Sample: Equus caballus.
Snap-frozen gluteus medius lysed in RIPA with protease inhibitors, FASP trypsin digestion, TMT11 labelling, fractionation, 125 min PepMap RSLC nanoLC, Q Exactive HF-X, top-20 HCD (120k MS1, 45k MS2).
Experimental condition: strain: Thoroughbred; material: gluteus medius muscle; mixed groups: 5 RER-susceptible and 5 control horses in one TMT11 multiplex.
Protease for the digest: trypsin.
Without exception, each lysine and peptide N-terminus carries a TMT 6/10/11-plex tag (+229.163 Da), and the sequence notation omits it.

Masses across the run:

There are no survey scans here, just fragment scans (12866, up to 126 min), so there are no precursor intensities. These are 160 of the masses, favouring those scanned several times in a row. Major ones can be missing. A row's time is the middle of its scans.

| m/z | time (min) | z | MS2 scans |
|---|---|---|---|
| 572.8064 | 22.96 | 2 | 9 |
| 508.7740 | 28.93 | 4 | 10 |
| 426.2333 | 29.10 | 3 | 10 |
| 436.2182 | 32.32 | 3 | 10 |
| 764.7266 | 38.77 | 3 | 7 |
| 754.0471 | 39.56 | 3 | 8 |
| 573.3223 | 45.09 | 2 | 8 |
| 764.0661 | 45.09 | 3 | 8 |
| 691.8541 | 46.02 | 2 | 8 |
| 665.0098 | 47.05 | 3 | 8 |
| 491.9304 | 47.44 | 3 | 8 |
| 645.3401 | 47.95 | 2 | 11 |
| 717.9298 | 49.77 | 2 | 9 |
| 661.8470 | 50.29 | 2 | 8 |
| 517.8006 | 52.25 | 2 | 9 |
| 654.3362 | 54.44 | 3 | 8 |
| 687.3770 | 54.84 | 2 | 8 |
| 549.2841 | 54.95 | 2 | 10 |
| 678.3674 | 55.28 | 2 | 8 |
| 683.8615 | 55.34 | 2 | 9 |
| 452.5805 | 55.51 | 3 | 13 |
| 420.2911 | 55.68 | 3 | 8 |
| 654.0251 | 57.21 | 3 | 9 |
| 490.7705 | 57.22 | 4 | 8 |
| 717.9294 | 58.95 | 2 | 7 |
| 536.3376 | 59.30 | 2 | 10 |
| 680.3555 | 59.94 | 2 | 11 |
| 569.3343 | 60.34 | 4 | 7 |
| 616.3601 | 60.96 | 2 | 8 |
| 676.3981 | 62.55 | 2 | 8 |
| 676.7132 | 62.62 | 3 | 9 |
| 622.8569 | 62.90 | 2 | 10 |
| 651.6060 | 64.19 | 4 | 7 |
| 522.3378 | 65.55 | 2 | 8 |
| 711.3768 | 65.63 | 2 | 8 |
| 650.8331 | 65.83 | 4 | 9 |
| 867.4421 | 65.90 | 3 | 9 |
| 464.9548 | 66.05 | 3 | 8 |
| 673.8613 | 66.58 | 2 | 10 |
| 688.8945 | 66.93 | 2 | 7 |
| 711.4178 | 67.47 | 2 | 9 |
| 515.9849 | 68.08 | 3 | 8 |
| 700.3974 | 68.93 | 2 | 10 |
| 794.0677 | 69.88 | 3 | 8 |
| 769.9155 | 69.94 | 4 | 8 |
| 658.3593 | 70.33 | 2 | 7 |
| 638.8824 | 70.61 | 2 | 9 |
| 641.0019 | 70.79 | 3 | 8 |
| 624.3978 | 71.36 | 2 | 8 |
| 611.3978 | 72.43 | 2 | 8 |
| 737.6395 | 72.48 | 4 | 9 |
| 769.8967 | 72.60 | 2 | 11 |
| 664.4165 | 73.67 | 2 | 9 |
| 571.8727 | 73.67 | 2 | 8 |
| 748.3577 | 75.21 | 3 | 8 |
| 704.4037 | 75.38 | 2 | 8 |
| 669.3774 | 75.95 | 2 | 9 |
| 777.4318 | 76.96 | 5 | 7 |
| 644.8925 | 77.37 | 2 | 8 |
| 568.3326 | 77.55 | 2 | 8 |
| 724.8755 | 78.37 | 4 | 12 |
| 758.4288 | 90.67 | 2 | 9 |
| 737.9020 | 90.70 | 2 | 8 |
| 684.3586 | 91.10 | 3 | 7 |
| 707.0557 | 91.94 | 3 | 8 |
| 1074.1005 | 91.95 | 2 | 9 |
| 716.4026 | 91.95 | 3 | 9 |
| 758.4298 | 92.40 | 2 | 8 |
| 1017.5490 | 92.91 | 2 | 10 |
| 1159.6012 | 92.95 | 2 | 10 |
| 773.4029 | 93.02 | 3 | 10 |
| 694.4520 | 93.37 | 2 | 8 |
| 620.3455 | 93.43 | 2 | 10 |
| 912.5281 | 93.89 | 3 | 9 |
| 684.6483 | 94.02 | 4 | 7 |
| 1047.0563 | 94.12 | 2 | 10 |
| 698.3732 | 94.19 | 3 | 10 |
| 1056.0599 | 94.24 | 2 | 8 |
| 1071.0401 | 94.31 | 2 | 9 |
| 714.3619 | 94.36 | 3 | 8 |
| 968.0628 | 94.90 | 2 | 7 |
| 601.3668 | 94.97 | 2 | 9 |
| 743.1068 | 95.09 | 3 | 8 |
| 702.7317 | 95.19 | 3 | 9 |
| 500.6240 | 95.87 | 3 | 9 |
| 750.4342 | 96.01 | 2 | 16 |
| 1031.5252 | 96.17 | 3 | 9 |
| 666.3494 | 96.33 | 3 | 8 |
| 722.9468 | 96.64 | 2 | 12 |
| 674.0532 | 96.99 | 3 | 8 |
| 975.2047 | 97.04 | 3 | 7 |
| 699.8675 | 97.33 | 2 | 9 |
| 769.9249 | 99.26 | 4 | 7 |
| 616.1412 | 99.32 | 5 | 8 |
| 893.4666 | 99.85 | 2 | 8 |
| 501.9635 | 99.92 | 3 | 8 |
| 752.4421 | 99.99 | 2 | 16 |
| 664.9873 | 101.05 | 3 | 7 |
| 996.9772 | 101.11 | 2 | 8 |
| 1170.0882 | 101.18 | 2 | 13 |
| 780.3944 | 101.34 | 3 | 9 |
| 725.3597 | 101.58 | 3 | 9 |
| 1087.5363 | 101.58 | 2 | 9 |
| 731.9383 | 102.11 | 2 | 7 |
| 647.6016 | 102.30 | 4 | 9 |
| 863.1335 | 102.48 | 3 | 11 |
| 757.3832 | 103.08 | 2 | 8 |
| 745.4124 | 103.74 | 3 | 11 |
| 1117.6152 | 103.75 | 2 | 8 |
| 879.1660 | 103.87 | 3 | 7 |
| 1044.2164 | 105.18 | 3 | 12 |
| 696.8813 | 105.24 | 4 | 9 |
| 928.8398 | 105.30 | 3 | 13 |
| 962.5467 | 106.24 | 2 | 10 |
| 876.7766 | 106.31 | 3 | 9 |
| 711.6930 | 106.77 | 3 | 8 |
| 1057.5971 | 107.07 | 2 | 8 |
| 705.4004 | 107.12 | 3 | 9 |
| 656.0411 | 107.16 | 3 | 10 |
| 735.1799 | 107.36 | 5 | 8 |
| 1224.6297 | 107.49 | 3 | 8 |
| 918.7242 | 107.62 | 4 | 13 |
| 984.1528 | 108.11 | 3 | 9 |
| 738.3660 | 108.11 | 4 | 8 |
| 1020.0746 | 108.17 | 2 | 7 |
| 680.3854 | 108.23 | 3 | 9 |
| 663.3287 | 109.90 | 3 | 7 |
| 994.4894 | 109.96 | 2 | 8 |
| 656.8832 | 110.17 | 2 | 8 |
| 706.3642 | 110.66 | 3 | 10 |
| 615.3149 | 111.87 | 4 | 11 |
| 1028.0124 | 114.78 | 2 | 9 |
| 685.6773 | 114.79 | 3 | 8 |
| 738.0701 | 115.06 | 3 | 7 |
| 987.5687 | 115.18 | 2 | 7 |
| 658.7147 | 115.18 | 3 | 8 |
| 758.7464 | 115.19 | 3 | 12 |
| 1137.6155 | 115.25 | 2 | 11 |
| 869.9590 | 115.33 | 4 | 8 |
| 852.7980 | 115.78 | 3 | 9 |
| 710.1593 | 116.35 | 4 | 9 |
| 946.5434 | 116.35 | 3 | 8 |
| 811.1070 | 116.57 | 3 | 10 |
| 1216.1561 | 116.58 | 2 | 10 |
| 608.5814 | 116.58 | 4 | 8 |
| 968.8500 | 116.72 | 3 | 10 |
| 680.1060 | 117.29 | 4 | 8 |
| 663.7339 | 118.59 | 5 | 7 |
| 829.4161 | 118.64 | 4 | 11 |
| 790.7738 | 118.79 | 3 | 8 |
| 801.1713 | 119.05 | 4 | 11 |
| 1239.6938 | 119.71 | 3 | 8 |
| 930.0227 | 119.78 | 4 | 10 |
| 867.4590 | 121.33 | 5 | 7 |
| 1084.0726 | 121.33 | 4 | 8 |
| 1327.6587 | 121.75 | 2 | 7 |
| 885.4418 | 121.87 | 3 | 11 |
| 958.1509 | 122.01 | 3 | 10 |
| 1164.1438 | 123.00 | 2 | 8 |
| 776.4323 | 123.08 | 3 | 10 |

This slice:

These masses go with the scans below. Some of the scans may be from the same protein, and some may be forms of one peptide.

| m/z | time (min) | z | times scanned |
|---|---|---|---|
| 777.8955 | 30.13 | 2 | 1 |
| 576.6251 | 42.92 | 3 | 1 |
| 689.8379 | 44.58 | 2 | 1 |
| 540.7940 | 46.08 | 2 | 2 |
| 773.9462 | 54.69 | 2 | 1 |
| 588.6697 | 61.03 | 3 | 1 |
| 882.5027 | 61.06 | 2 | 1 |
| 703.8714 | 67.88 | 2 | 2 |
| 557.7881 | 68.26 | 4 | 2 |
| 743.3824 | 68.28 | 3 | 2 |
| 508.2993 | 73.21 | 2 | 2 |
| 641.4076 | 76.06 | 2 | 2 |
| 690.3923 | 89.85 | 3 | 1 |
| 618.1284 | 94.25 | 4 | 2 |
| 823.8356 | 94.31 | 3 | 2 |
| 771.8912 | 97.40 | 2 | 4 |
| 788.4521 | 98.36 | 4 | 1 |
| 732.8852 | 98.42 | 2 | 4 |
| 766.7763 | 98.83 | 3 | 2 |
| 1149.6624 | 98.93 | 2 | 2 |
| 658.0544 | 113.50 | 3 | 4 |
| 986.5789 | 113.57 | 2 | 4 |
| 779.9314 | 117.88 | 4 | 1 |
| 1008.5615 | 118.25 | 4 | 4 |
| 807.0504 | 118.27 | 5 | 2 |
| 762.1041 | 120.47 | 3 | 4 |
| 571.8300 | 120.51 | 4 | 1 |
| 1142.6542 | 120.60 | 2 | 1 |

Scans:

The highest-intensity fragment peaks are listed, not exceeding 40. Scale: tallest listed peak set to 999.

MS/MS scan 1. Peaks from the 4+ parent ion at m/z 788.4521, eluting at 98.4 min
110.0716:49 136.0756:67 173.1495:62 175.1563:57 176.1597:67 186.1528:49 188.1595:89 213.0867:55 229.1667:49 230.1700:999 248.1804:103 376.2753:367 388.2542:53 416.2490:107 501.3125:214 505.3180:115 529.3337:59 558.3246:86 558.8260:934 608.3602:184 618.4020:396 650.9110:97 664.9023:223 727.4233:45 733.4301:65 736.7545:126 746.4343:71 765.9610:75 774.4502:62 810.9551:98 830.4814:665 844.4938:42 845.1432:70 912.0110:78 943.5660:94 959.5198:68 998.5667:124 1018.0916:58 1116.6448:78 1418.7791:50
Top candidate: WLKDDVLYETEKLPDLEK - very strong, 99%
From: Myomesin 2 (MYOM2, A0A9R1SHI9)
Labelled peaks: {"imm(Y)": 136.0756, "int PD": 213.0867, "cleaved tag": 230.1700, "y1": 376.2753, "a1": 388.2542, "b1": 416.2490, "b4^2+": 501.3125, "y2": 505.3180, "b2": 529.3337, "b5^2+": 558.8260, "b6^2+": 608.3602, "y3": 618.4020, "y7^2+": 650.9110, "b7^2+": 664.9023, "y4": 733.4301, "b12^3+": 736.7545, "b8^2+": 746.4343, "y9^2+": 765.9610, "b13^3+": 774.4502, "b9^2+": 810.9551, "y5": 830.4814, "b15^3+": 845.1432, "y11^2+": 912.0110, "y6": 943.5660, "y13^2+": 1018.0916, "b5": 1116.6448}

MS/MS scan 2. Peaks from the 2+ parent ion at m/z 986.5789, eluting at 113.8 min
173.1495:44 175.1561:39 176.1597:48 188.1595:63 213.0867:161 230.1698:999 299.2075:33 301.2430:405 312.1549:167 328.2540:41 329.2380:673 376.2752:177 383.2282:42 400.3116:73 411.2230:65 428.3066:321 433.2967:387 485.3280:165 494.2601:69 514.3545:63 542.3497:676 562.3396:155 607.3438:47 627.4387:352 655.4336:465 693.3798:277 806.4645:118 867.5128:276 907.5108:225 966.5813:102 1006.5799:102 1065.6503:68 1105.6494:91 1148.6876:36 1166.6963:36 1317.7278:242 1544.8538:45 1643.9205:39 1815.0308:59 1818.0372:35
Top candidate: VVGGLPDVVTIMEGK - very strong, 99%
From: Myomesin 2 (MYOM2, A0A9R1SHI9)
Labelled peaks: {"int PD": 213.0867, "cleaved tag": 230.1698, "a1": 301.2430, "int PDV": 312.1549, "b1": 329.2380, "y1": 376.2752, "a2": 400.3116, "int PDVV": 411.2230, "b2": 428.3066, "y2": 433.2967, "b3": 485.3280, "a4": 514.3545, "b4": 542.3497, "y3": 562.3396, "a5": 627.4387, "b5": 655.4336, "y4": 693.3798, "y5": 806.4645, "b7": 867.5128, "y6": 907.5108, "b8": 966.5813, "y7": 1006.5799, "b9": 1065.6503, "y8": 1105.6494, "b10-H2O": 1148.6876, "b10": 1166.6963, "y10": 1317.7278, "y13": 1544.8538, "y14": 1643.9205}

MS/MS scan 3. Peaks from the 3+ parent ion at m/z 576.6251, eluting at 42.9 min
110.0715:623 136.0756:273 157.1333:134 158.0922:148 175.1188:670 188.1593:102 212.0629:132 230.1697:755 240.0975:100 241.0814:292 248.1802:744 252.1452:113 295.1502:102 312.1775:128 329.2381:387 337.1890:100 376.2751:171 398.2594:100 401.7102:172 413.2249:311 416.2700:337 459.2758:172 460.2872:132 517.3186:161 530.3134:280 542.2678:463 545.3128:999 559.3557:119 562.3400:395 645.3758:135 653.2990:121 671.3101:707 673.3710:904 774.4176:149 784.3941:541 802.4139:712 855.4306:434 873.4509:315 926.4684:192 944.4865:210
Top candidate: VSEQEAALEETHR - very strong, 99%
From: Dystrophin (DMD, A0A9L0RJK9)
Labelled peaks: {"imm(H)": 110.0715, "y1-NH3": 158.0922, "y1": 175.1188, "cleaved tag": 230.1697, "y2-NH3": 295.1502, "y2": 312.1775, "b1": 329.2381, "b2-H2O": 398.2594, "y3": 413.2249, "b2": 416.2700, "a3": 517.3186, "y4": 542.2678, "b3": 545.3128, "a4": 645.3758, "y5-H2O": 653.2990, "y5": 671.3101, "b4": 673.3710, "a5": 774.4176, "y6": 784.3941, "b5": 802.4139, "y7": 855.4306, "b6": 873.4509, "y8": 926.4684, "b7": 944.4865}

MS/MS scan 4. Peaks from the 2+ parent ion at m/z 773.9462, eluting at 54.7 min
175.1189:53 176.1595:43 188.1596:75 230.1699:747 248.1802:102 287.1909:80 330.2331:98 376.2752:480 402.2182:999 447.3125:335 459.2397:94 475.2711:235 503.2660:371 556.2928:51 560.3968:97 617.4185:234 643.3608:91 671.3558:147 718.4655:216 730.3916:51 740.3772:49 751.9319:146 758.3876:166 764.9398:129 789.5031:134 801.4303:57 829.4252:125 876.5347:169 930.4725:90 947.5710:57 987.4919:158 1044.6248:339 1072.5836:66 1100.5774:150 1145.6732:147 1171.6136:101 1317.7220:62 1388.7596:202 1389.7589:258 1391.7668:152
Top candidate: GDTPASATGLAK - very strong, 99%
From: a variant or close relative of MICOS complex subunit MIC60 (IMMT, F6R6Y0)
Labelled peaks: {"cleaved tag": 230.1699, "b1": 287.1909, "y1": 376.2752, "b2": 402.2182, "y2": 447.3125, "a3": 475.2711, "b3": 503.2660, "y3": 560.3968, "y4": 617.4185, "a5": 643.3608, "b5": 671.3558, "y5": 718.4655, "a6": 730.3916, "b6-H2O": 740.3772, "b6": 758.3876, "precursor-H2O^2+": 764.9398, "y6": 789.5031, "a7": 801.4303, "b7": 829.4252, "y7": 876.5347, "b8": 930.4725, "y8": 947.5710, "b9": 987.4919, "y9": 1044.6248, "a10": 1072.5836, "b10": 1100.5774, "y10": 1145.6732, "b11": 1171.6136}

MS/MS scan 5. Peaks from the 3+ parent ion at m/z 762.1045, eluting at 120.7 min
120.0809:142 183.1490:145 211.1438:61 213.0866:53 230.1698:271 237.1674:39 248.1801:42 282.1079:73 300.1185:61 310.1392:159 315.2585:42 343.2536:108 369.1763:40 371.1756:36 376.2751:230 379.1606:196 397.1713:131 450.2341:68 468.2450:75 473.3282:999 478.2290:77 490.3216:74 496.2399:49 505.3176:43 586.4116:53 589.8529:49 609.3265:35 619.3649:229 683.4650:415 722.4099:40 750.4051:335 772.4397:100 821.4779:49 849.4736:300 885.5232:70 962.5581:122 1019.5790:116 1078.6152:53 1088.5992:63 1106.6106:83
Top candidate: LFEMVLGSPPDSVPLPK - very strong, 99%
From: MICOS complex subunit MIC60 (IMMT, F6R6Y0)
Labelled peaks: {"imm(F)": 120.0809, "int PL-CO": 183.1490, "int PL": 211.1438, "int PD": 213.0866, "cleaved tag": 230.1698, "y2^2+": 237.1674, "int PDS-H2O": 282.1079, "int PDS": 300.1185, "int PPD": 310.1392, "a1": 315.2585, "b1": 343.2536, "y1": 376.2751, "int SPPD": 397.1713, "y2": 473.3282, "b2": 490.3216, "int PPDSV": 496.2399, "y3": 586.4116, "y9^2+": 589.8529, "int PDSVPL": 609.3265, "b3": 619.3649, "y4": 683.4650, "a4": 722.4099, "b4": 750.4051, "a5": 821.4779, "b5": 849.4736, "b6": 962.5581, "b7": 1019.5790, "a8": 1078.6152, "b8-H2O": 1088.5992, "b8": 1106.6106}

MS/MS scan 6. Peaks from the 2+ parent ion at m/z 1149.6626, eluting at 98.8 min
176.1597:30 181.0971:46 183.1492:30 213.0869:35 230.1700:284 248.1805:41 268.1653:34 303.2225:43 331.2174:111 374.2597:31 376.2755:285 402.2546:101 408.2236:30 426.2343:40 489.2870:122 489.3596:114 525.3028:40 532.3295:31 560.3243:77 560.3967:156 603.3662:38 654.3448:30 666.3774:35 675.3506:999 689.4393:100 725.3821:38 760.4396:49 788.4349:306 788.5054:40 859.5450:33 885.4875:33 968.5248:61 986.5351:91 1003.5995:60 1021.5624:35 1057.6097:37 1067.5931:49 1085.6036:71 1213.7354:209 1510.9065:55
Top candidate: TASADLPTVPLGSAVEAIK - very strong, 99%
From: MICOS complex subunit MIC60 (IMMT, F6R6Y0)
Labelled peaks: {"cleaved tag": 230.1700, "int PLG": 268.1653, "a1": 303.2225, "b1": 331.2174, "a2": 374.2597, "y1": 376.2755, "b2": 402.2546, "int PLGSA": 426.2343, "b3": 489.2870, "y2": 489.3596, "int PLGSAV": 525.3028, "a4": 532.3295, "b4": 560.3243, "y3": 560.3967, "b5": 675.3506, "y4": 689.4393, "a6": 760.4396, "b6": 788.4349, "y5": 788.5054, "y6": 859.5450, "b7": 885.4875, "b8-H2O": 968.5248, "b8": 986.5351, "y8": 1003.5995, "a9": 1057.6097, "b9-H2O": 1067.5931, "b9": 1085.6036, "y10": 1213.7354, "y13": 1510.9065}

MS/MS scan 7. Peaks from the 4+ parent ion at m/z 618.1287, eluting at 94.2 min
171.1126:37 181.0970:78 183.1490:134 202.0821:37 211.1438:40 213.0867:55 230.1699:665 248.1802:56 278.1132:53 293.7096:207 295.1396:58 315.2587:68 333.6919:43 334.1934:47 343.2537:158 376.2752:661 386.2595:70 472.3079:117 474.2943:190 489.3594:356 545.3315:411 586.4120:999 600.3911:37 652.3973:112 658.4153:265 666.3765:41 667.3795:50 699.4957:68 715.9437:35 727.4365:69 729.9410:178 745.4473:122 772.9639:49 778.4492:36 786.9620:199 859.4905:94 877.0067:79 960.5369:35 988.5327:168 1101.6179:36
Top candidate: LMALSNEIKNPTIPLK - very strong, 99%
From: Myomesin 2 (MYOM2, A0A9R1SHI9)
Labelled peaks: {"int IP-CO": 183.1490, "int SN": 202.0821, "int IP": 211.1438, "cleaved tag": 230.1699, "y3^2+": 293.7096, "a1": 315.2587, "b1": 343.2537, "y1": 376.2752, "int KN": 472.3079, "b2": 474.2943, "y2": 489.3594, "b3": 545.3315, "y3": 586.4120, "int EIK": 600.3911, "b4": 658.4153, "y4": 699.4957, "b5-H2O": 727.4365, "b9^2+": 729.9410, "b5": 745.4473, "b10-NH3^2+": 778.4492, "b10^2+": 786.9620, "b6": 859.4905, "b12-H2O^2+": 877.0067, "a7": 960.5369, "b7": 988.5327, "b8": 1101.6179}

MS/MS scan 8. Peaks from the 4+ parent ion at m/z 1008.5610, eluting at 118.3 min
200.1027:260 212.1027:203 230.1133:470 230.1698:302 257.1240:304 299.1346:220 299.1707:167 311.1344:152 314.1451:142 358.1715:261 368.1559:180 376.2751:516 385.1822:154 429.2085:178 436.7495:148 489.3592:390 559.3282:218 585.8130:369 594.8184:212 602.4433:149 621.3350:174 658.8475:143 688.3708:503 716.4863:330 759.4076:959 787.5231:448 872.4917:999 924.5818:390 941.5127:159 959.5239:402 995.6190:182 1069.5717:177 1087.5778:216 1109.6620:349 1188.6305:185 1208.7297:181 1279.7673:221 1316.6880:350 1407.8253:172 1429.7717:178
Top candidate: SLEEALSQTAGITQQAIVAQNAAVQAVNAHANILK - very strong, 99%
From: MICOS complex subunit MIC60 (IMMT, F6R6Y0)
Labelled peaks: {"int QA": 200.1027, "int QT-H2O": 212.1027, "int QT": 230.1133, "cleaved tag": 230.1698, "int QQ": 257.1240, "int VAQ": 299.1707, "int AQN": 314.1451, "int TQQ": 358.1715, "y1": 376.2751, "int AQNA": 385.1822, "int TQQA": 429.2085, "y2": 489.3592, "b3": 559.3282, "y3": 602.4433, "b4": 688.3708, "y4": 716.4863, "b5": 759.4076, "y5": 787.5231, "b6": 872.4917, "y6": 924.5818, "b7-H2O": 941.5127, "b7": 959.5239, "y7": 995.6190, "b8-H2O": 1069.5717, "b8": 1087.5778, "y8": 1109.6620, "b9": 1188.6305, "y9": 1208.7297, "y10": 1279.7673, "b11": 1316.6880, "y11": 1407.8253, "b12": 1429.7717}

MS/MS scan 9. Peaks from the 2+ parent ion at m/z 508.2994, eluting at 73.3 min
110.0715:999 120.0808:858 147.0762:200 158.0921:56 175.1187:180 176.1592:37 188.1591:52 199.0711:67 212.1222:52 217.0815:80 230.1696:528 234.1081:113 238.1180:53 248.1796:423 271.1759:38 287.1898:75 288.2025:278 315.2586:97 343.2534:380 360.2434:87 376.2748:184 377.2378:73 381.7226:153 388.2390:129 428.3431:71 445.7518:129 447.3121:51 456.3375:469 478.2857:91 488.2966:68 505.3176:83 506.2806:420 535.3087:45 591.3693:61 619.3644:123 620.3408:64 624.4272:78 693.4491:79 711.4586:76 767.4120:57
Top candidate: LIPASASQ - very strong, 99%
From: Myomesin 2 (MYOM2, A0A9R1SHI9)
Labelled peaks: {"y1": 147.0762, "y2-NH3": 217.0815, "cleaved tag": 230.1696, "y2": 234.1081, "a1": 315.2586, "b1": 343.2534, "a2": 428.3431, "b2": 456.3375, "b4": 624.4272, "b5-H2O": 693.4491, "b5": 711.4586}

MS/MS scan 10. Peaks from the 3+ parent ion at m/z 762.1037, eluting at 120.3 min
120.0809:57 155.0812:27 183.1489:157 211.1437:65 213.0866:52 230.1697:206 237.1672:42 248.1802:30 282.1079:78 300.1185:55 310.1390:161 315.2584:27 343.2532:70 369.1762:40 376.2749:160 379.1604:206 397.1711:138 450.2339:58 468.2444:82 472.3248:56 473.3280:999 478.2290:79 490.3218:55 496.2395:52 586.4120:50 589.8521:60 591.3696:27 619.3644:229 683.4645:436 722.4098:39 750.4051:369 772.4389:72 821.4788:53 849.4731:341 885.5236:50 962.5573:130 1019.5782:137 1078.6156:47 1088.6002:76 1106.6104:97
The same precursor as scan 5 and at about the same time. Recurring here: scan 5's b7, b8, y1, y2, y2^2+, y3, y4 and y9^2+.
Top candidate: LFEMVLGSPPDSVPLPK - very strong, 99%
From: MICOS complex subunit MIC60 (IMMT, F6R6Y0)
Labelled peaks: {"imm(F)": 120.0809, "int PL-CO": 183.1489, "int PL": 211.1437, "int PD": 213.0866, "cleaved tag": 230.1697, "y2^2+": 237.1672, "int PDS-H2O": 282.1079, "int PDS": 300.1185, "int PPD": 310.1390, "a1": 315.2584, "b1": 343.2532, "y1": 376.2749, "int SPPD": 397.1711, "y2": 473.3280, "b2": 490.3218, "int PPDSV": 496.2395, "y3": 586.4120, "y9^2+": 589.8521, "a3": 591.3696, "b3": 619.3644, "y4": 683.4645, "a4": 722.4098, "b4": 750.4051, "a5": 821.4788, "b5": 849.4731, "b6": 962.5573, "b7": 1019.5782, "a8": 1078.6156, "b8-H2O": 1088.6002, "b8": 1106.6104}

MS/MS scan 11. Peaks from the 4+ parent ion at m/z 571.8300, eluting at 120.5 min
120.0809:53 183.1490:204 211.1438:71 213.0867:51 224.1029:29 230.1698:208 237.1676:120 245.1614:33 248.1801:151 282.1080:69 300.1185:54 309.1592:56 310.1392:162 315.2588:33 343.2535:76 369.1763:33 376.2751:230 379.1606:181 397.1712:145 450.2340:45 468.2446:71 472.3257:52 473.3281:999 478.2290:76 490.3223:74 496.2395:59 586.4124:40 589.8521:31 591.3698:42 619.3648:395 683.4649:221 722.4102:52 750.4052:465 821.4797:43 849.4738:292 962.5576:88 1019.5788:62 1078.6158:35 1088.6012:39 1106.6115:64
The same neutral mass as scan 5, in a different charge state and at about the same time. The peaks in common include scan 5's b7, b8, y1, y2, y2^2+, y3, y4 and y9^2+.
Top candidate: LFEMVLGSPPDSVPLPK - very strong, 99%
From: MICOS complex subunit MIC60 (IMMT, F6R6Y0)
Labelled peaks: {"imm(F)": 120.0809, "int PL-CO": 183.1490, "int PL": 211.1438, "int PD": 213.0867, "cleaved tag": 230.1698, "y2^2+": 237.1676, "int PDS-H2O": 282.1080, "int PDS": 300.1185, "int PPD": 310.1392, "a1": 315.2588, "b1": 343.2535, "y1": 376.2751, "int SPPD": 397.1712, "y2": 473.3281, "b2": 490.3223, "int PPDSV": 496.2395, "y3": 586.4124, "y9^2+": 589.8521, "a3": 591.3698, "b3": 619.3648, "y4": 683.4649, "a4": 722.4102, "b4": 750.4052, "a5": 821.4797, "b5": 849.4738, "b6": 962.5576, "b7": 1019.5788, "a8": 1078.6158, "b8-H2O": 1088.6012, "b8": 1106.6115}

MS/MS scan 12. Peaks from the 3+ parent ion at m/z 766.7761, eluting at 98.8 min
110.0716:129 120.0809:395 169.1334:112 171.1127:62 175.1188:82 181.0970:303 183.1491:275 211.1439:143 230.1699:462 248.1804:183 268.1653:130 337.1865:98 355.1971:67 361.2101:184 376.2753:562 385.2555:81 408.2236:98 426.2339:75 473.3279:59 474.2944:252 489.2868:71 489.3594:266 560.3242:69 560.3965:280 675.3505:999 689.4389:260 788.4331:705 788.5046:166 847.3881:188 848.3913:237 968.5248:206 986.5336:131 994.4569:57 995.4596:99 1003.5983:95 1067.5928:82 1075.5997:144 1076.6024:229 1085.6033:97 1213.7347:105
Same neutral mass as scan 6, in a different charge state and at about the same time. The peaks in common include that scan's b9, y1, y2, y3, y4, y5, y8 and y10.
Top candidate: TASADLPTVPLGSAVEAIK - very strong, 99%
From: MICOS complex subunit MIC60 (IMMT, F6R6Y0)
Labelled peaks: {"int LG": 171.1127, "int LP-CO": 183.1491, "int LP": 211.1439, "cleaved tag": 230.1699, "int PLG": 268.1653, "int PLGS": 355.1971, "y1": 376.2753, "int PLGSA": 426.2339, "b3": 489.2868, "y2": 489.3594, "b4": 560.3242, "y3": 560.3965, "b5": 675.3505, "y4": 689.4389, "b6": 788.4331, "y5": 788.5046, "b8-H2O": 968.5248, "b8": 986.5336, "y8": 1003.5983, "b9-H2O": 1067.5928, "b9": 1085.6033, "y10": 1213.7347}

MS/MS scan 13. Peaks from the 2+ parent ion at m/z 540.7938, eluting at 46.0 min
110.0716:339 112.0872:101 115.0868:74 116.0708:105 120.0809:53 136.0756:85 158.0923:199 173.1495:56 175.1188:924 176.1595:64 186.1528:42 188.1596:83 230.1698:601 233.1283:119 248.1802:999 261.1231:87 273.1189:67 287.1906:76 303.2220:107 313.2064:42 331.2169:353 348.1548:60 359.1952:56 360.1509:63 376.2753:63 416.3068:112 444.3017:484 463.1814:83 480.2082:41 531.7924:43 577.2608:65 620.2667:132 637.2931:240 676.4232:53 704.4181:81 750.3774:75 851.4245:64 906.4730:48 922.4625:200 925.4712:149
Top candidate: TIPYSDR - very strong, 99%
From: MICOS complex subunit MIC60 (IMMT, F6R6Y0)
Labelled peaks: {"imm(R-NH3)": 112.0872, "imm(Y)": 136.0756, "y1-NH3": 158.0923, "y1": 175.1188, "cleaved tag": 230.1698, "int PY-CO": 233.1283, "int PY": 261.1231, "y2-NH3": 273.1189, "a1": 303.2220, "b1": 331.2169, "int PYS": 348.1548, "y3-NH3": 360.1509, "a2": 416.3068, "b2": 444.3017, "int PYSD": 463.1814, "precursor-H2O^2+": 531.7924, "y5-NH3": 620.2667, "y5": 637.2931, "a4": 676.4232, "b4": 704.4181, "y6": 750.3774, "b6": 906.4730}

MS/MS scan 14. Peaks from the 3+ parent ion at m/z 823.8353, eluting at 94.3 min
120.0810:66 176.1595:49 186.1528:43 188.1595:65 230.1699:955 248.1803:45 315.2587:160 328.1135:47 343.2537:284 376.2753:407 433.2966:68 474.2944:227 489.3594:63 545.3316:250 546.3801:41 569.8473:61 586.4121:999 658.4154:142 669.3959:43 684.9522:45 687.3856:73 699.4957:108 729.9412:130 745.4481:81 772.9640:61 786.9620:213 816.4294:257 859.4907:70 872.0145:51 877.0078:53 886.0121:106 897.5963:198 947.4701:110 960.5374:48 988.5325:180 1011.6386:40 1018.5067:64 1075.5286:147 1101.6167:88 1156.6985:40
The same neutral mass as scan 7, in a different charge state and at about the same time. Shared peaks include that scan's b7, b8, b9^2+, b10^2+, y1, y2, y3 and y4.
Top candidate: LMALSNEIKNPTIPLK - very strong, 99%
From: Myomesin 2 (MYOM2, A0A9R1SHI9)
Labelled peaks: {"cleaved tag": 230.1699, "a1": 315.2587, "b1": 343.2537, "y1": 376.2753, "b2": 474.2944, "y2": 489.3594, "b3": 545.3316, "y3": 586.4121, "b4": 658.4154, "y8^2+": 684.9522, "y4": 699.4957, "b9^2+": 729.9412, "b5": 745.4481, "b10^2+": 786.9620, "b6": 859.4907, "b12-H2O^2+": 877.0078, "b12^2+": 886.0121, "y6": 897.5963, "a7": 960.5374, "b7": 988.5325, "y7": 1011.6386, "b8": 1101.6167}

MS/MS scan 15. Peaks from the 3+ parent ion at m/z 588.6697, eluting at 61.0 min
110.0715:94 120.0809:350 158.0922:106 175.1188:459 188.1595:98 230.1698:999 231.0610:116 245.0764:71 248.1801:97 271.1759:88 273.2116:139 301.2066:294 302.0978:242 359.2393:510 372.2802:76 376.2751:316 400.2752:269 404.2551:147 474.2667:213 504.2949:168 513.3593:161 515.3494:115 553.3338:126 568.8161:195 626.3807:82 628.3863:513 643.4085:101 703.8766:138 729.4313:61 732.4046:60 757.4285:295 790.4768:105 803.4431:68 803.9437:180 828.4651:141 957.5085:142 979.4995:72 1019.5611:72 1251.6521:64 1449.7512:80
Top candidate: AVLDEAEFQRK - very strong, 99%
From: Myomesin 2 (MYOM2, A0A9R1SHI9)
Labelled peaks: {"imm(F)": 120.0809, "cleaved tag": 230.1698, "int DE": 245.0764, "a1": 273.2116, "b1": 301.2066, "a2": 372.2802, "y1": 376.2751, "b2": 400.2752, "y4^2+": 404.2551, "y6^2+": 504.2949, "b3": 513.3593, "y2-NH3": 515.3494, "y7^2+": 568.8161, "b4": 628.3863, "y3-NH3": 643.4085, "a5": 729.4313, "y10^2+": 732.4046, "b5": 757.4285, "y4-NH3": 790.4768, "b6": 828.4651, "b7": 957.5085, "y8": 1251.6521}

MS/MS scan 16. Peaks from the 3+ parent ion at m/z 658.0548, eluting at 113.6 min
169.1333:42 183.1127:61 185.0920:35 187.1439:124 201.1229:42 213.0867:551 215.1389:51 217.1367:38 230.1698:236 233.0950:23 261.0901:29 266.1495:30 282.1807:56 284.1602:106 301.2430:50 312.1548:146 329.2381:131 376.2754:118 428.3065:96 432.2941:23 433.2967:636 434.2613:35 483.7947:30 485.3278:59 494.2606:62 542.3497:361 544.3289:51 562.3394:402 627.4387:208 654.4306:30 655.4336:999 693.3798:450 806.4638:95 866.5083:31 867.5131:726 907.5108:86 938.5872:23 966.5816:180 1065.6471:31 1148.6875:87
The same neutral mass as scan 2, in a different charge state and at about the same time. The peaks in common include that scan's b8, b9, y1, y2, y3, y4, y5 and y6.
Top candidate: VVGGLPDVVTIMEGK - very strong, 99%
From: Myomesin 2 (MYOM2, A0A9R1SHI9)
Labelled peaks: {"int VT-H2O": 183.1127, "int PD-CO": 185.0920, "int TI-CO": 187.1439, "int VT": 201.1229, "int PD": 213.0867, "int TI": 215.1389, "cleaved tag": 230.1698, "int ME-CO": 233.0950, "int ME": 261.0901, "a1": 301.2430, "int PDV": 312.1548, "b1": 329.2381, "y1": 376.2754, "b2": 428.3065, "y2": 433.2967, "b3": 485.3278, "b4": 542.3497, "y3-H2O": 544.3289, "y3": 562.3394, "a5": 627.4387, "b5": 655.4336, "y4": 693.3798, "y5": 806.4638, "b7": 867.5131, "y6": 907.5108, "a8": 938.5872, "b8": 966.5816, "b9": 1065.6471, "b10-H2O": 1148.6875}

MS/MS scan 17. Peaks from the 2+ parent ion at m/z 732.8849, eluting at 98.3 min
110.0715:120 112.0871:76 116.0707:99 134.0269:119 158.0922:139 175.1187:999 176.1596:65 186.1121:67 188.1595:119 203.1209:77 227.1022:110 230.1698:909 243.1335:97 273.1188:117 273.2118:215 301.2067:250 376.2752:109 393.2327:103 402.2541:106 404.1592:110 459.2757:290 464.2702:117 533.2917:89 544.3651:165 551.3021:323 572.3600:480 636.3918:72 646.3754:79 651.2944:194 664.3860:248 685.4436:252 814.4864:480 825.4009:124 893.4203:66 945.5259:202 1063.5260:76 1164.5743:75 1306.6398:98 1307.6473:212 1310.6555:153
Top candidate: ATGIIEMVMDR - very strong, 99%
From: Myomesin 2 (MYOM2, A0A9R1SHI9)
Labelled peaks: {"imm(R-NH3)": 112.0871, "y1-NH3": 158.0922, "y1": 175.1187, "cleaved tag": 230.1698, "int IE": 243.1335, "y2-NH3": 273.1188, "a1": 273.2118, "b1": 301.2067, "b2": 402.2541, "y3-NH3": 404.1592, "b3": 459.2757, "a4": 544.3651, "b4": 572.3600, "y5": 651.2944, "b5": 685.4436, "b6": 814.4864, "y7": 893.4203, "b7": 945.5259, "y9": 1063.5260, "y10": 1164.5743}

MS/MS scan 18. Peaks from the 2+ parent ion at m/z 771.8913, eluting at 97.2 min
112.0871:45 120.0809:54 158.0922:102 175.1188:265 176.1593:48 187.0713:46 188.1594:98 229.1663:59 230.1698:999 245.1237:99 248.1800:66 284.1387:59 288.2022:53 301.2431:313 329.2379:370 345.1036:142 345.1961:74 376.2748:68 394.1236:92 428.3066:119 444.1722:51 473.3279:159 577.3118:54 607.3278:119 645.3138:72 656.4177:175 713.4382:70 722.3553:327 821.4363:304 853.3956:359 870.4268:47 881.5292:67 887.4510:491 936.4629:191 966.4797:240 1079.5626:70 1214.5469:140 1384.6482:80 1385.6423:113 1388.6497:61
Top candidate: VYDDMILAMSR - very strong, 99%
From: Myomesin 2 (MYOM2, A0A9R1SHI9)
Labelled peaks: {"imm(R-NH3)": 112.0871, "y1-NH3": 158.0922, "y1": 175.1188, "cleaved tag": 230.1698, "y2-NH3": 245.1237, "a1": 301.2431, "b1": 329.2379, "int YDD": 394.1236, "y5": 577.3118, "b3": 607.3278, "b4": 722.3553, "y7": 821.4363, "b5": 853.3956, "y8": 936.4629, "b6": 966.4797, "b7": 1079.5626, "y10": 1214.5469}

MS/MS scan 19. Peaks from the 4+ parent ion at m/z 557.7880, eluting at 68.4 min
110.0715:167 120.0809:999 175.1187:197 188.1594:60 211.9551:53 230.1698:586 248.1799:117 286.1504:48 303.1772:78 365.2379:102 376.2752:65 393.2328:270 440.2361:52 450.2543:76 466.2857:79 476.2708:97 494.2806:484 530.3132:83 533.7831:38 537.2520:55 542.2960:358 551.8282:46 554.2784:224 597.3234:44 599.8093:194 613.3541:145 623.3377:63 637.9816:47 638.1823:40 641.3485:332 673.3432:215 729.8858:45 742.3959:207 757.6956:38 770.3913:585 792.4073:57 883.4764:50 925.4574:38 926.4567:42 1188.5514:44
Top candidate: YTFEIFDGKDNHQR - very strong, 99%
From: Myomesin 2 (MYOM2, A0A9R1SHI9)
Labelled peaks: {"imm(H)": 110.0715, "imm(F)": 120.0809, "y1": 175.1187, "cleaved tag": 230.1698, "y2-NH3": 286.1504, "y2": 303.1772, "a1": 365.2379, "b1": 393.2328, "y3": 440.2361, "a2": 466.2857, "b2-H2O": 476.2708, "b2": 494.2806, "int DGK": 530.3132, "y7-NH3^2+": 533.7831, "y4-NH3": 537.2520, "y7^2+": 542.2960, "y4": 554.2784, "y8^2+": 599.8093, "a3": 613.3541, "b3-H2O": 623.3377, "b3": 641.3485, "y9^2+": 673.3432, "y10^2+": 729.8858, "a4": 742.3959, "b4": 770.3913, "b5": 883.4764}

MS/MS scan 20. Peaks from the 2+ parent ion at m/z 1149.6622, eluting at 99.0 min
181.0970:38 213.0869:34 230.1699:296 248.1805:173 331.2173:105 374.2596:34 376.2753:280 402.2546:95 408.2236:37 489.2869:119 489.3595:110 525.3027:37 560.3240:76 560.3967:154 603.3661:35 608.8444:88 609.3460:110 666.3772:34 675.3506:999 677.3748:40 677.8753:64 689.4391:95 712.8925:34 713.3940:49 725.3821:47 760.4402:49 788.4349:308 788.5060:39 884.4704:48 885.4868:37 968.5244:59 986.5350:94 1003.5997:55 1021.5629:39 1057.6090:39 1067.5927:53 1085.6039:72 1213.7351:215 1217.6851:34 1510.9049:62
Same precursor as scan 6 and at about the same time. Recurring here: that scan's y1, y2, y3, y4, y5, y8, y10 and y13.
Top candidate: TASADLPTVPLGSAVEAIK - very strong, 99%
From: MICOS complex subunit MIC60 (IMMT, F6R6Y0)
Labelled peaks: {"cleaved tag": 230.1699, "b1": 331.2173, "a2": 374.2596, "y1": 376.2753, "b2": 402.2546, "b3": 489.2869, "y2": 489.3595, "int PLGSAV": 525.3027, "b4": 560.3240, "y3": 560.3967, "b5": 675.3506, "y4": 689.4391, "a6": 760.4402, "b6": 788.4349, "y5": 788.5060, "b7": 885.4868, "b8-H2O": 968.5244, "b8": 986.5350, "y8": 1003.5997, "a9": 1057.6090, "b9-H2O": 1067.5927, "b9": 1085.6039, "y10": 1213.7351, "y13": 1510.9049}

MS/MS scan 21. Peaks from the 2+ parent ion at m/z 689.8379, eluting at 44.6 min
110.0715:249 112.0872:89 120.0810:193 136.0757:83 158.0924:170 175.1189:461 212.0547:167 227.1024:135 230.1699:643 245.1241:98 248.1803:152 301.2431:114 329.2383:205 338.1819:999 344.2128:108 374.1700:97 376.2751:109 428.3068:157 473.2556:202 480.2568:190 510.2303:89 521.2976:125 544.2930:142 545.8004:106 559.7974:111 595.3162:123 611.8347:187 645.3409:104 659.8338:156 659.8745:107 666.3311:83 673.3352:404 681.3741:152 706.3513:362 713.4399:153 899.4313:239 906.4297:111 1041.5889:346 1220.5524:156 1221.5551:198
Top candidate: NEAEPEFASR - very strong, 99%
From: Dystrophin (DMD, A0A9L0RJK9)
Labelled peaks: {"imm(R-NH3)": 112.0872, "imm(F)": 120.0810, "y1-NH3": 158.0924, "y1": 175.1189, "cleaved tag": 230.1699, "y2-NH3": 245.1241, "b1": 344.2128, "int PEF": 374.1700, "b2": 473.2556, "y4": 480.2568, "b3": 544.2930, "a4": 645.3409, "b4": 673.3352, "y6": 706.3513, "b6": 899.4313, "y8": 906.4297}
Likely also present: VVLGDRGDYR/2 at m/z 689.88, with y2 338.1819, b2 428.3068, y4 510.2303, y5 666.3311, b5 713.4399, b8 1041.5889

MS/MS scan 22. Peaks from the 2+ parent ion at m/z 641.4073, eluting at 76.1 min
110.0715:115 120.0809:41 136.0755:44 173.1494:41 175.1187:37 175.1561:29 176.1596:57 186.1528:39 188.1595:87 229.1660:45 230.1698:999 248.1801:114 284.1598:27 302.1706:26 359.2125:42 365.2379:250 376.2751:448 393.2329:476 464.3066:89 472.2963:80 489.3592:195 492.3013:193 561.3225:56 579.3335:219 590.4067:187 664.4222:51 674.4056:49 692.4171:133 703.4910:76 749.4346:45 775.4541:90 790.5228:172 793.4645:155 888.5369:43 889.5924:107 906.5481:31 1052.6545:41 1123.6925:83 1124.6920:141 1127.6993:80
Top candidate: YVSLTIK - very strong, 99%
From: Myomesin 2 (MYOM2, A0A9R1SHI9)
Labelled peaks: {"imm(Y)": 136.0755, "cleaved tag": 230.1698, "int SLT-H2O": 284.1598, "int SLT": 302.1706, "a1": 365.2379, "y1": 376.2751, "b1": 393.2329, "a2": 464.3066, "y2": 489.3592, "b2": 492.3013, "b3-H2O": 561.3225, "b3": 579.3335, "y3": 590.4067, "a4": 664.4222, "b4-H2O": 674.4056, "b4": 692.4171, "y4": 703.4910, "b5-H2O": 775.4541, "y5": 790.5228, "b5": 793.4645, "b6-H2O": 888.5369, "y6": 889.5924, "b6": 906.5481}

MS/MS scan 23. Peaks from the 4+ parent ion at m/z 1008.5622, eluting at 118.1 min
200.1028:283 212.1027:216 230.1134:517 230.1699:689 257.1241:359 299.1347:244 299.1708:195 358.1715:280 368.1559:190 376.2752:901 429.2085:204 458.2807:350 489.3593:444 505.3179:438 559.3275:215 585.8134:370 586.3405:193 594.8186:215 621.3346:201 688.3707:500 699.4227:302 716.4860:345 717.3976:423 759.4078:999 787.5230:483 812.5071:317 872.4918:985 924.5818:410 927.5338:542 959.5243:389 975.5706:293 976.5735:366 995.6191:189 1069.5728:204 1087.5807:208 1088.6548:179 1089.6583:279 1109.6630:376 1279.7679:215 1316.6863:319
Same precursor as scan 8 and at about the same time. The peaks in common include that scan's y1, y2, y4, y5, y6, y7, y8 and y10.
Top candidate: SLEEALSQTAGITQQAIVAQNAAVQAVNAHANILK - strong, 90%
From: MICOS complex subunit MIC60 (IMMT, F6R6Y0)
Labelled peaks: {"int QA": 200.1028, "int QT-H2O": 212.1027, "int QT": 230.1134, "cleaved tag": 230.1699, "int QQ": 257.1241, "int VAQ": 299.1708, "int TQQ": 358.1715, "y1": 376.2752, "int TQQA": 429.2085, "y2": 489.3593, "b3": 559.3275, "b4": 688.3707, "y4": 716.4860, "b5": 759.4078, "y5": 787.5230, "b6": 872.4918, "y6": 924.5818, "b7": 959.5243, "y7": 995.6191, "b8-H2O": 1069.5728, "b8": 1087.5807, "y8": 1109.6630, "y10": 1279.7679, "b11": 1316.6863}
Likely also present: LDQLIYIPLPDEK/2 at m/z 1008.09, with b2 458.2807, y2 505.3179, b3 586.3405, b4 699.4227, y4 717.3976, b5 812.5071, y6 927.5338, b6 975.5706, b7 1088.6548

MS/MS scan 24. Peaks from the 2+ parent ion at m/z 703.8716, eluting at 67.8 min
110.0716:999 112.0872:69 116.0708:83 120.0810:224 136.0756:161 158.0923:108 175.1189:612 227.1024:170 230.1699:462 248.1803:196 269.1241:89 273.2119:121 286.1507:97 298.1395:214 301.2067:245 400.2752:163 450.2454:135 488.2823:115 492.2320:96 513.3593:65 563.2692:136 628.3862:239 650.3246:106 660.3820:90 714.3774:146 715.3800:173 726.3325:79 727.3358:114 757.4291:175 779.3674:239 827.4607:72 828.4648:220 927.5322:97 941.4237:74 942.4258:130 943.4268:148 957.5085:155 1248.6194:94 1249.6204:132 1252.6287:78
Compared with scan 15, this peptide measures about 357.26 Da lighter. The peaks in common include that scan's b1, b2, b3, b4, b5, b6 and b7.
Top candidate: AVLDEAEFQR - very strong, 99%
From: Myomesin 2 (MYOM2, A0A9R1SHI9)
Labelled peaks: {"imm(R-NH3)": 112.0872, "imm(F)": 120.0810, "y1-NH3": 158.0923, "y1": 175.1189, "cleaved tag": 230.1699, "a1": 273.2119, "y2-NH3": 286.1507, "b1": 301.2067, "b2": 400.2752, "y3": 450.2454, "b3": 513.3593, "b4": 628.3862, "y5": 650.3246, "b5": 757.4291, "y6": 779.3674, "b6": 828.4648, "b7": 957.5085}

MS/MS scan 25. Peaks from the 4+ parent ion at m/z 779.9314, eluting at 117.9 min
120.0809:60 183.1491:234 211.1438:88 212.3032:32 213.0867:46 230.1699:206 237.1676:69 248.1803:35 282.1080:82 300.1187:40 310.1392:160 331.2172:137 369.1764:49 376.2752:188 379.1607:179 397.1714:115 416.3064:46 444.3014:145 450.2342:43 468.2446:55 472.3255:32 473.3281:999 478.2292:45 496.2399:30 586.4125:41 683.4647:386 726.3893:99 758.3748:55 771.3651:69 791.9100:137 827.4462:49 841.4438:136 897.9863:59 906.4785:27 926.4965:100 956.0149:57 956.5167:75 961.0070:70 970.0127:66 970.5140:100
Compared with scan 5, the neutral mass is about 832.40 Da heavier. Recurring here: scan 5's y1, y2, y2^2+, y3 and y4.
Top candidate: TIPYSDRLFEMVLGSPPDSVPLPK - very strong, 99%
From: MICOS complex subunit MIC60 (IMMT, F6R6Y0)
Labelled peaks: {"imm(F)": 120.0809, "int IP-CO": 183.1491, "int IP": 211.1438, "int PD": 213.0867, "cleaved tag": 230.1699, "y2^2+": 237.1676, "int PDS-H2O": 282.1080, "int PDS": 300.1187, "int PPD": 310.1392, "b1": 331.2172, "y1": 376.2752, "int SPPD": 397.1714, "a2": 416.3064, "b2": 444.3014, "y2": 473.3281, "int PPDSV": 496.2399, "y3": 586.4125, "y4": 683.4647, "b10^2+": 726.3893, "b11^2+": 791.9100, "b12^2+": 841.4438, "b13^2+": 897.9863, "b6": 906.4785, "b14^2+": 926.4965, "b15-H2O^2+": 961.0070, "b15^2+": 970.0127, "b15^2+ M+1": 970.5140}

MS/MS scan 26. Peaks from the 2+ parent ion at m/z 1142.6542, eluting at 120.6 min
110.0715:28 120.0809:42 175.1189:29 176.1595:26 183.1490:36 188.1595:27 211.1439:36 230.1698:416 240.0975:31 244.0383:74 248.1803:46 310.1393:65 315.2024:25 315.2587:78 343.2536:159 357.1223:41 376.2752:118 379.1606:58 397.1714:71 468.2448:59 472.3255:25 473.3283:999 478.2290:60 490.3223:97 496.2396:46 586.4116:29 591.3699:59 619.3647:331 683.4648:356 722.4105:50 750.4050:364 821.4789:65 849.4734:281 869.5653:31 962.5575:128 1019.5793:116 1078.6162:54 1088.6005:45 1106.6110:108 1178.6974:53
The same neutral mass as scan 5, in a different charge state and at about the same time. The peaks in common include scan 5's b5, b6, b7, b8, y1, y2, y3 and y4.
Top candidate: LFEMVLGSPPDSVPLPK - very strong, 99%
From: MICOS complex subunit MIC60 (IMMT, F6R6Y0)
Labelled peaks: {"imm(F)": 120.0809, "int PL-CO": 183.1490, "int PL": 211.1439, "cleaved tag": 230.1698, "int PPD": 310.1393, "a1": 315.2587, "b1": 343.2536, "y1": 376.2752, "int SPPD": 397.1714, "y2": 473.3283, "b2": 490.3223, "int PPDSV": 496.2396, "y3": 586.4116, "a3": 591.3699, "b3": 619.3647, "y4": 683.4648, "a4": 722.4105, "b4": 750.4050, "a5": 821.4789, "b5": 849.4734, "y6": 869.5653, "b6": 962.5575, "b7": 1019.5793, "a8": 1078.6162, "b8-H2O": 1088.6005, "b8": 1106.6110, "y9": 1178.6974}

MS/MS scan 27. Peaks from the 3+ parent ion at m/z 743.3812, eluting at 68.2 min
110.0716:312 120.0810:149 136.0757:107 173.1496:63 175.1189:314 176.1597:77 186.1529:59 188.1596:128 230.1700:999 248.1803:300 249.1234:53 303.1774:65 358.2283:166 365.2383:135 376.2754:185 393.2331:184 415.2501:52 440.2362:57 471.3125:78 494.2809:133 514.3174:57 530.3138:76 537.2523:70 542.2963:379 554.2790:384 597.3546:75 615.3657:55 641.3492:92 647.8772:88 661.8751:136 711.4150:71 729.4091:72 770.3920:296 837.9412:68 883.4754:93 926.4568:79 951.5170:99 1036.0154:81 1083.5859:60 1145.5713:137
The same neutral mass as scan 19, in a different charge state and at about the same time. Shared peaks include that scan's b3, b4, b5, y1, y2, y3, y4 and y7^2+.
Top candidate: YTFEIFDGKDNHQR - very strong, 99%
From: Myomesin 2 (MYOM2, A0A9R1SHI9)
Labelled peaks: {"imm(H)": 110.0716, "imm(F)": 120.0810, "imm(Y)": 136.0757, "y1": 175.1189, "cleaved tag": 230.1700, "int TF": 249.1234, "y2": 303.1774, "a1": 365.2383, "b1": 393.2331, "y3": 440.2362, "b2": 494.2809, "int DGK": 530.3138, "y4-NH3": 537.2523, "y7^2+": 542.2963, "y4": 554.2790, "b3": 641.3492, "b4": 770.3920, "b10^2+": 837.9412, "b5": 883.4754, "y7": 1083.5859, "b7": 1145.5713}

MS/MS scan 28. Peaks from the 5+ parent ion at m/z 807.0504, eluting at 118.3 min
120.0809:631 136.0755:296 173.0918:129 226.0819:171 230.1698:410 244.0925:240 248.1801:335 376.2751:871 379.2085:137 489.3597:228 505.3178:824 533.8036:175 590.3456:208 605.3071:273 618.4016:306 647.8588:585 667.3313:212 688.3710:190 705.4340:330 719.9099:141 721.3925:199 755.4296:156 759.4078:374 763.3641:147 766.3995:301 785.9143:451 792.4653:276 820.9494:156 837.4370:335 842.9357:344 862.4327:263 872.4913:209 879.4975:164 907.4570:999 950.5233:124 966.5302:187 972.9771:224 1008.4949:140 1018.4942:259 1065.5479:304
Same neutral mass as scan 8, at another charge and at about the same time. Recurring here: that scan's b4, b5, b6, y1 and y2.
Top candidate: SLEEALSQTAGITQQAIVAQNAAVQAVNAHANILK - weak, 60%
From: MICOS complex subunit MIC60 (IMMT, F6R6Y0), if the peptide is right
Labelled peaks: {"cleaved tag": 230.1698, "y1": 376.2751, "y2": 489.3597, "b4": 688.3710, "b5": 759.4078, "b6": 872.4913}

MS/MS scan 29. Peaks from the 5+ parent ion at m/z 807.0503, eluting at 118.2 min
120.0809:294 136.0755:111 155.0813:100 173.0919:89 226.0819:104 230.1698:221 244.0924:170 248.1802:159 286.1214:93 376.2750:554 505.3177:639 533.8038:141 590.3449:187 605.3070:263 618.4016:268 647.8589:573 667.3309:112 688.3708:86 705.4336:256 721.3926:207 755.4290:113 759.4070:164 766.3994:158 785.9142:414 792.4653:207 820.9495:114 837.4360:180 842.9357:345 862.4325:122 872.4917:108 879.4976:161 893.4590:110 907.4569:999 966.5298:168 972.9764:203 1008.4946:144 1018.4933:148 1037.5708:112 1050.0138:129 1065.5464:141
Same neutral mass as scan 8, at another charge and at about the same time. The peaks in common include scan 8's b4, b5, b6 and y1.
Top candidate: SLEEALSQTAGITQQAIVAQNAAVQAVNAHANILK - weak, 60%
From: MICOS complex subunit MIC60 (IMMT, F6R6Y0), if the peptide is right
Labelled peaks: {"cleaved tag": 230.1698, "y1": 376.2750, "b4": 688.3708, "b5": 759.4070, "b6": 872.4917}

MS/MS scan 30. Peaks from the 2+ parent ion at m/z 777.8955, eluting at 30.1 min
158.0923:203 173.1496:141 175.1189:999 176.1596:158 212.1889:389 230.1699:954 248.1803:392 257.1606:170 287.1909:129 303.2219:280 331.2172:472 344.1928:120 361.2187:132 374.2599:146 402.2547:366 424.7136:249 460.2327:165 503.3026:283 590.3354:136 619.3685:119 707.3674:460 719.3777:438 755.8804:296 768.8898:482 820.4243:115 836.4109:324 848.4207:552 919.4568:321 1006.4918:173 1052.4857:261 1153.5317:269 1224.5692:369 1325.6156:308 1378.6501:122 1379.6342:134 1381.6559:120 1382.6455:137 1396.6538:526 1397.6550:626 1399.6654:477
Top candidate: TATSEEASSTSVR - strong, 90%
From: MICOS complex subunit MIC60 (IMMT, F6R6Y0)
Labelled peaks: {"y1-NH3": 158.0923, "y1": 175.1189, "cleaved tag": 230.1699, "y2-NH3": 257.1606, "a1": 303.2219, "b1": 331.2172, "y3-NH3": 344.1928, "y3": 361.2187, "a2": 374.2599, "b2": 402.2547, "b3": 503.3026, "b4": 590.3354, "y7": 707.3674, "b5": 719.3777, "precursor-H2O^2+": 768.8898, "a6": 820.4243, "y8": 836.4109, "b6": 848.4207, "b7": 919.4568, "b8": 1006.4918, "y10": 1052.4857, "y11": 1153.5317, "y12": 1224.5692}

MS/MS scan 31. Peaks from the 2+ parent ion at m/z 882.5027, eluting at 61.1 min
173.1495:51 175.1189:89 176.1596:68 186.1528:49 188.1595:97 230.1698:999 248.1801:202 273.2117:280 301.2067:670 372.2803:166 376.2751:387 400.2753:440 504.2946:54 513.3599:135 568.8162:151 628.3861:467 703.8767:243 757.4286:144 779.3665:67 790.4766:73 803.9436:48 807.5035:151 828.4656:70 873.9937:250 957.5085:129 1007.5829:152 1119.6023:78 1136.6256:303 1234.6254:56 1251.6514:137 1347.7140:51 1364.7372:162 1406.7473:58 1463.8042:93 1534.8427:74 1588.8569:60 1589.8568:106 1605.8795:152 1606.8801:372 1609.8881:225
Same neutral mass as scan 15, in a different charge state and at about the same time. Recurring here: that scan's b4, b5, b6, b7, y1, y6^2+, y7^2+ and y8.
Top candidate: AVLDEAEFQRK - very strong, 99%
From: Myomesin 2 (MYOM2, A0A9R1SHI9)
Labelled peaks: {"cleaved tag": 230.1698, "a1": 273.2117, "b1": 301.2067, "a2": 372.2803, "y1": 376.2751, "b2": 400.2753, "y6^2+": 504.2946, "b3": 513.3599, "y7^2+": 568.8162, "b4": 628.3861, "b5": 757.4286, "y4-NH3": 790.4766, "y4": 807.5035, "b6": 828.4656, "precursor-NH3^2+": 873.9937, "b7": 957.5085, "y6": 1007.5829, "y7-NH3": 1119.6023, "y7": 1136.6256, "y8-NH3": 1234.6254, "y8": 1251.6514, "y9-NH3": 1347.7140, "y9": 1364.7372, "y10": 1463.8042}

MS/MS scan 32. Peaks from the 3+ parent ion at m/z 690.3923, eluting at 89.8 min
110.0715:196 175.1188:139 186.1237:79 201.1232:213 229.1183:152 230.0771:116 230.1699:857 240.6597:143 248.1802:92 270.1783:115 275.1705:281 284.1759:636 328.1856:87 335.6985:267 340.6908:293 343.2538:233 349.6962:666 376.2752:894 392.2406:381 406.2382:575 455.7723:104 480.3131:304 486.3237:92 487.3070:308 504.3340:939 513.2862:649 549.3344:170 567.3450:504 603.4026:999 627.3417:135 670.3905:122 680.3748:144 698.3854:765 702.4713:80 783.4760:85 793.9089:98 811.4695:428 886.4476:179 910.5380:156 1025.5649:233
Top candidate: LHSMIVDLDNVVQK - very strong, 99%
From: MICOS complex subunit MIC60 (IMMT, F6R6Y0)
Labelled peaks: {"imm(H)": 110.0715, "int DL-CO": 201.1232, "int DL": 229.1183, "int DN": 230.0771, "cleaved tag": 230.1699, "b2^2+": 240.6597, "b3-H2O^2+": 275.1705, "b3^2+": 284.1759, "int IVD": 328.1856, "b4-H2O^2+": 340.6908, "b1": 343.2538, "b4^2+": 349.6962, "y1": 376.2752, "b5^2+": 406.2382, "b6^2+": 455.7723, "b2": 480.3131, "y2-H2O": 486.3237, "y2-NH3": 487.3070, "y2": 504.3340, "b7^2+": 513.2862, "b3-H2O": 549.3344, "b3": 567.3450, "y3": 603.4026, "b9^2+": 627.3417, "a4": 670.3905, "b4-H2O": 680.3748, "b4": 698.3854, "y4": 702.4713, "a5": 783.4760, "b5": 811.4695, "b6": 910.5380, "b7": 1025.5649}

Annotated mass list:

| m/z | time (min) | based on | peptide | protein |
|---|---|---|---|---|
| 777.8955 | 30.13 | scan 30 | TATSEEASSTSVR | IMMT |
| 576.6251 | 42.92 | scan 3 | VSEQEAALEETHR | DMD |
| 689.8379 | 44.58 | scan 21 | NEAEPEFASR | DMD |
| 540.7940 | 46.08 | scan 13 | TIPYSDR | IMMT |
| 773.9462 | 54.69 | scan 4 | GDTPASATGLAK | a variant or close relative of IMMT |
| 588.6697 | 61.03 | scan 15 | AVLDEAEFQRK | MYOM2 |
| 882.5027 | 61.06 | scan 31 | AVLDEAEFQRK | MYOM2 |
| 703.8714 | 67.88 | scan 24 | AVLDEAEFQR | MYOM2 |
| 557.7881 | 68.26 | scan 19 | YTFEIFDGKDNHQR | MYOM2 |
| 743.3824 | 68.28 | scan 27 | YTFEIFDGKDNHQR | MYOM2 |
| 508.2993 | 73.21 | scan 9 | LIPASASQ | MYOM2 |
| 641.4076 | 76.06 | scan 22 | YVSLTIK | MYOM2 |
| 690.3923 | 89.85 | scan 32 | LHSMIVDLDNVVQK | IMMT |
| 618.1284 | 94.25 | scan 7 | LMALSNEIKNPTIPLK | MYOM2 |
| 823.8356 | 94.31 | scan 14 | LMALSNEIKNPTIPLK | MYOM2 |
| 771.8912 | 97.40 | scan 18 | VYDDMILAMSR | MYOM2 |
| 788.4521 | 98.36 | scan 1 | WLKDDVLYETEKLPDLEK | MYOM2 |
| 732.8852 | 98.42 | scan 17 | ATGIIEMVMDR | MYOM2 |
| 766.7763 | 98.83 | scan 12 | TASADLPTVPLGSAVEAIK | IMMT |
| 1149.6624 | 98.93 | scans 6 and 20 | TASADLPTVPLGSAVEAIK | IMMT |
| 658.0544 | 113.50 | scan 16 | VVGGLPDVVTIMEGK | MYOM2 |
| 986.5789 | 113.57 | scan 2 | VVGGLPDVVTIMEGK | MYOM2 |
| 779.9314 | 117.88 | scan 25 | TIPYSDRLFEMVLGSPPDSVPLPK | IMMT |
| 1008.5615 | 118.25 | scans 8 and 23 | SLEEALSQTAGITQQAIVAQNAAVQAVNAHANILK | IMMT |
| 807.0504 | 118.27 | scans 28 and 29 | SLEEALSQTAGITQQAIVAQNAAVQAVNAHANILK (uncertain) | IMMT, if the peptide is right |
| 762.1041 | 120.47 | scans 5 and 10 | LFEMVLGSPPDSVPLPK | IMMT |
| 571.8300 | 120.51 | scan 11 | LFEMVLGSPPDSVPLPK | IMMT |
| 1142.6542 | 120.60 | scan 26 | LFEMVLGSPPDSVPLPK | IMMT |

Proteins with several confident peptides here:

- Scans 1, 2, 7, 9, 14, 15, 16, 17, 18, 19, 22, 24, 27 and 31: 10 peptides of Myomesin 2 (MYOM2, A0A9R1SHI9). These scans cover residues 1027-1042, 1092-1102, 1135-1145, 1186-1203, 1242-1252, 1324-1337, 1369-1383, 1423-1429 and 1478-1485 of its 1485 residues.
- Scans 3 and 21: 2 peptides of Dystrophin (DMD, A0A9L0RJK9). These scans cover residues 1259-1268 and 2812-2824 of its 3820 residues.
- Scans 4, 5, 6, 8, 10, 11, 12, 13, 20, 23, 25, 26, 30 and 32: 8 peptides of MICOS complex subunit MIC60 (IMMT, F6R6Y0) or of its close relatives. Scans 28 and 29 may belong here too.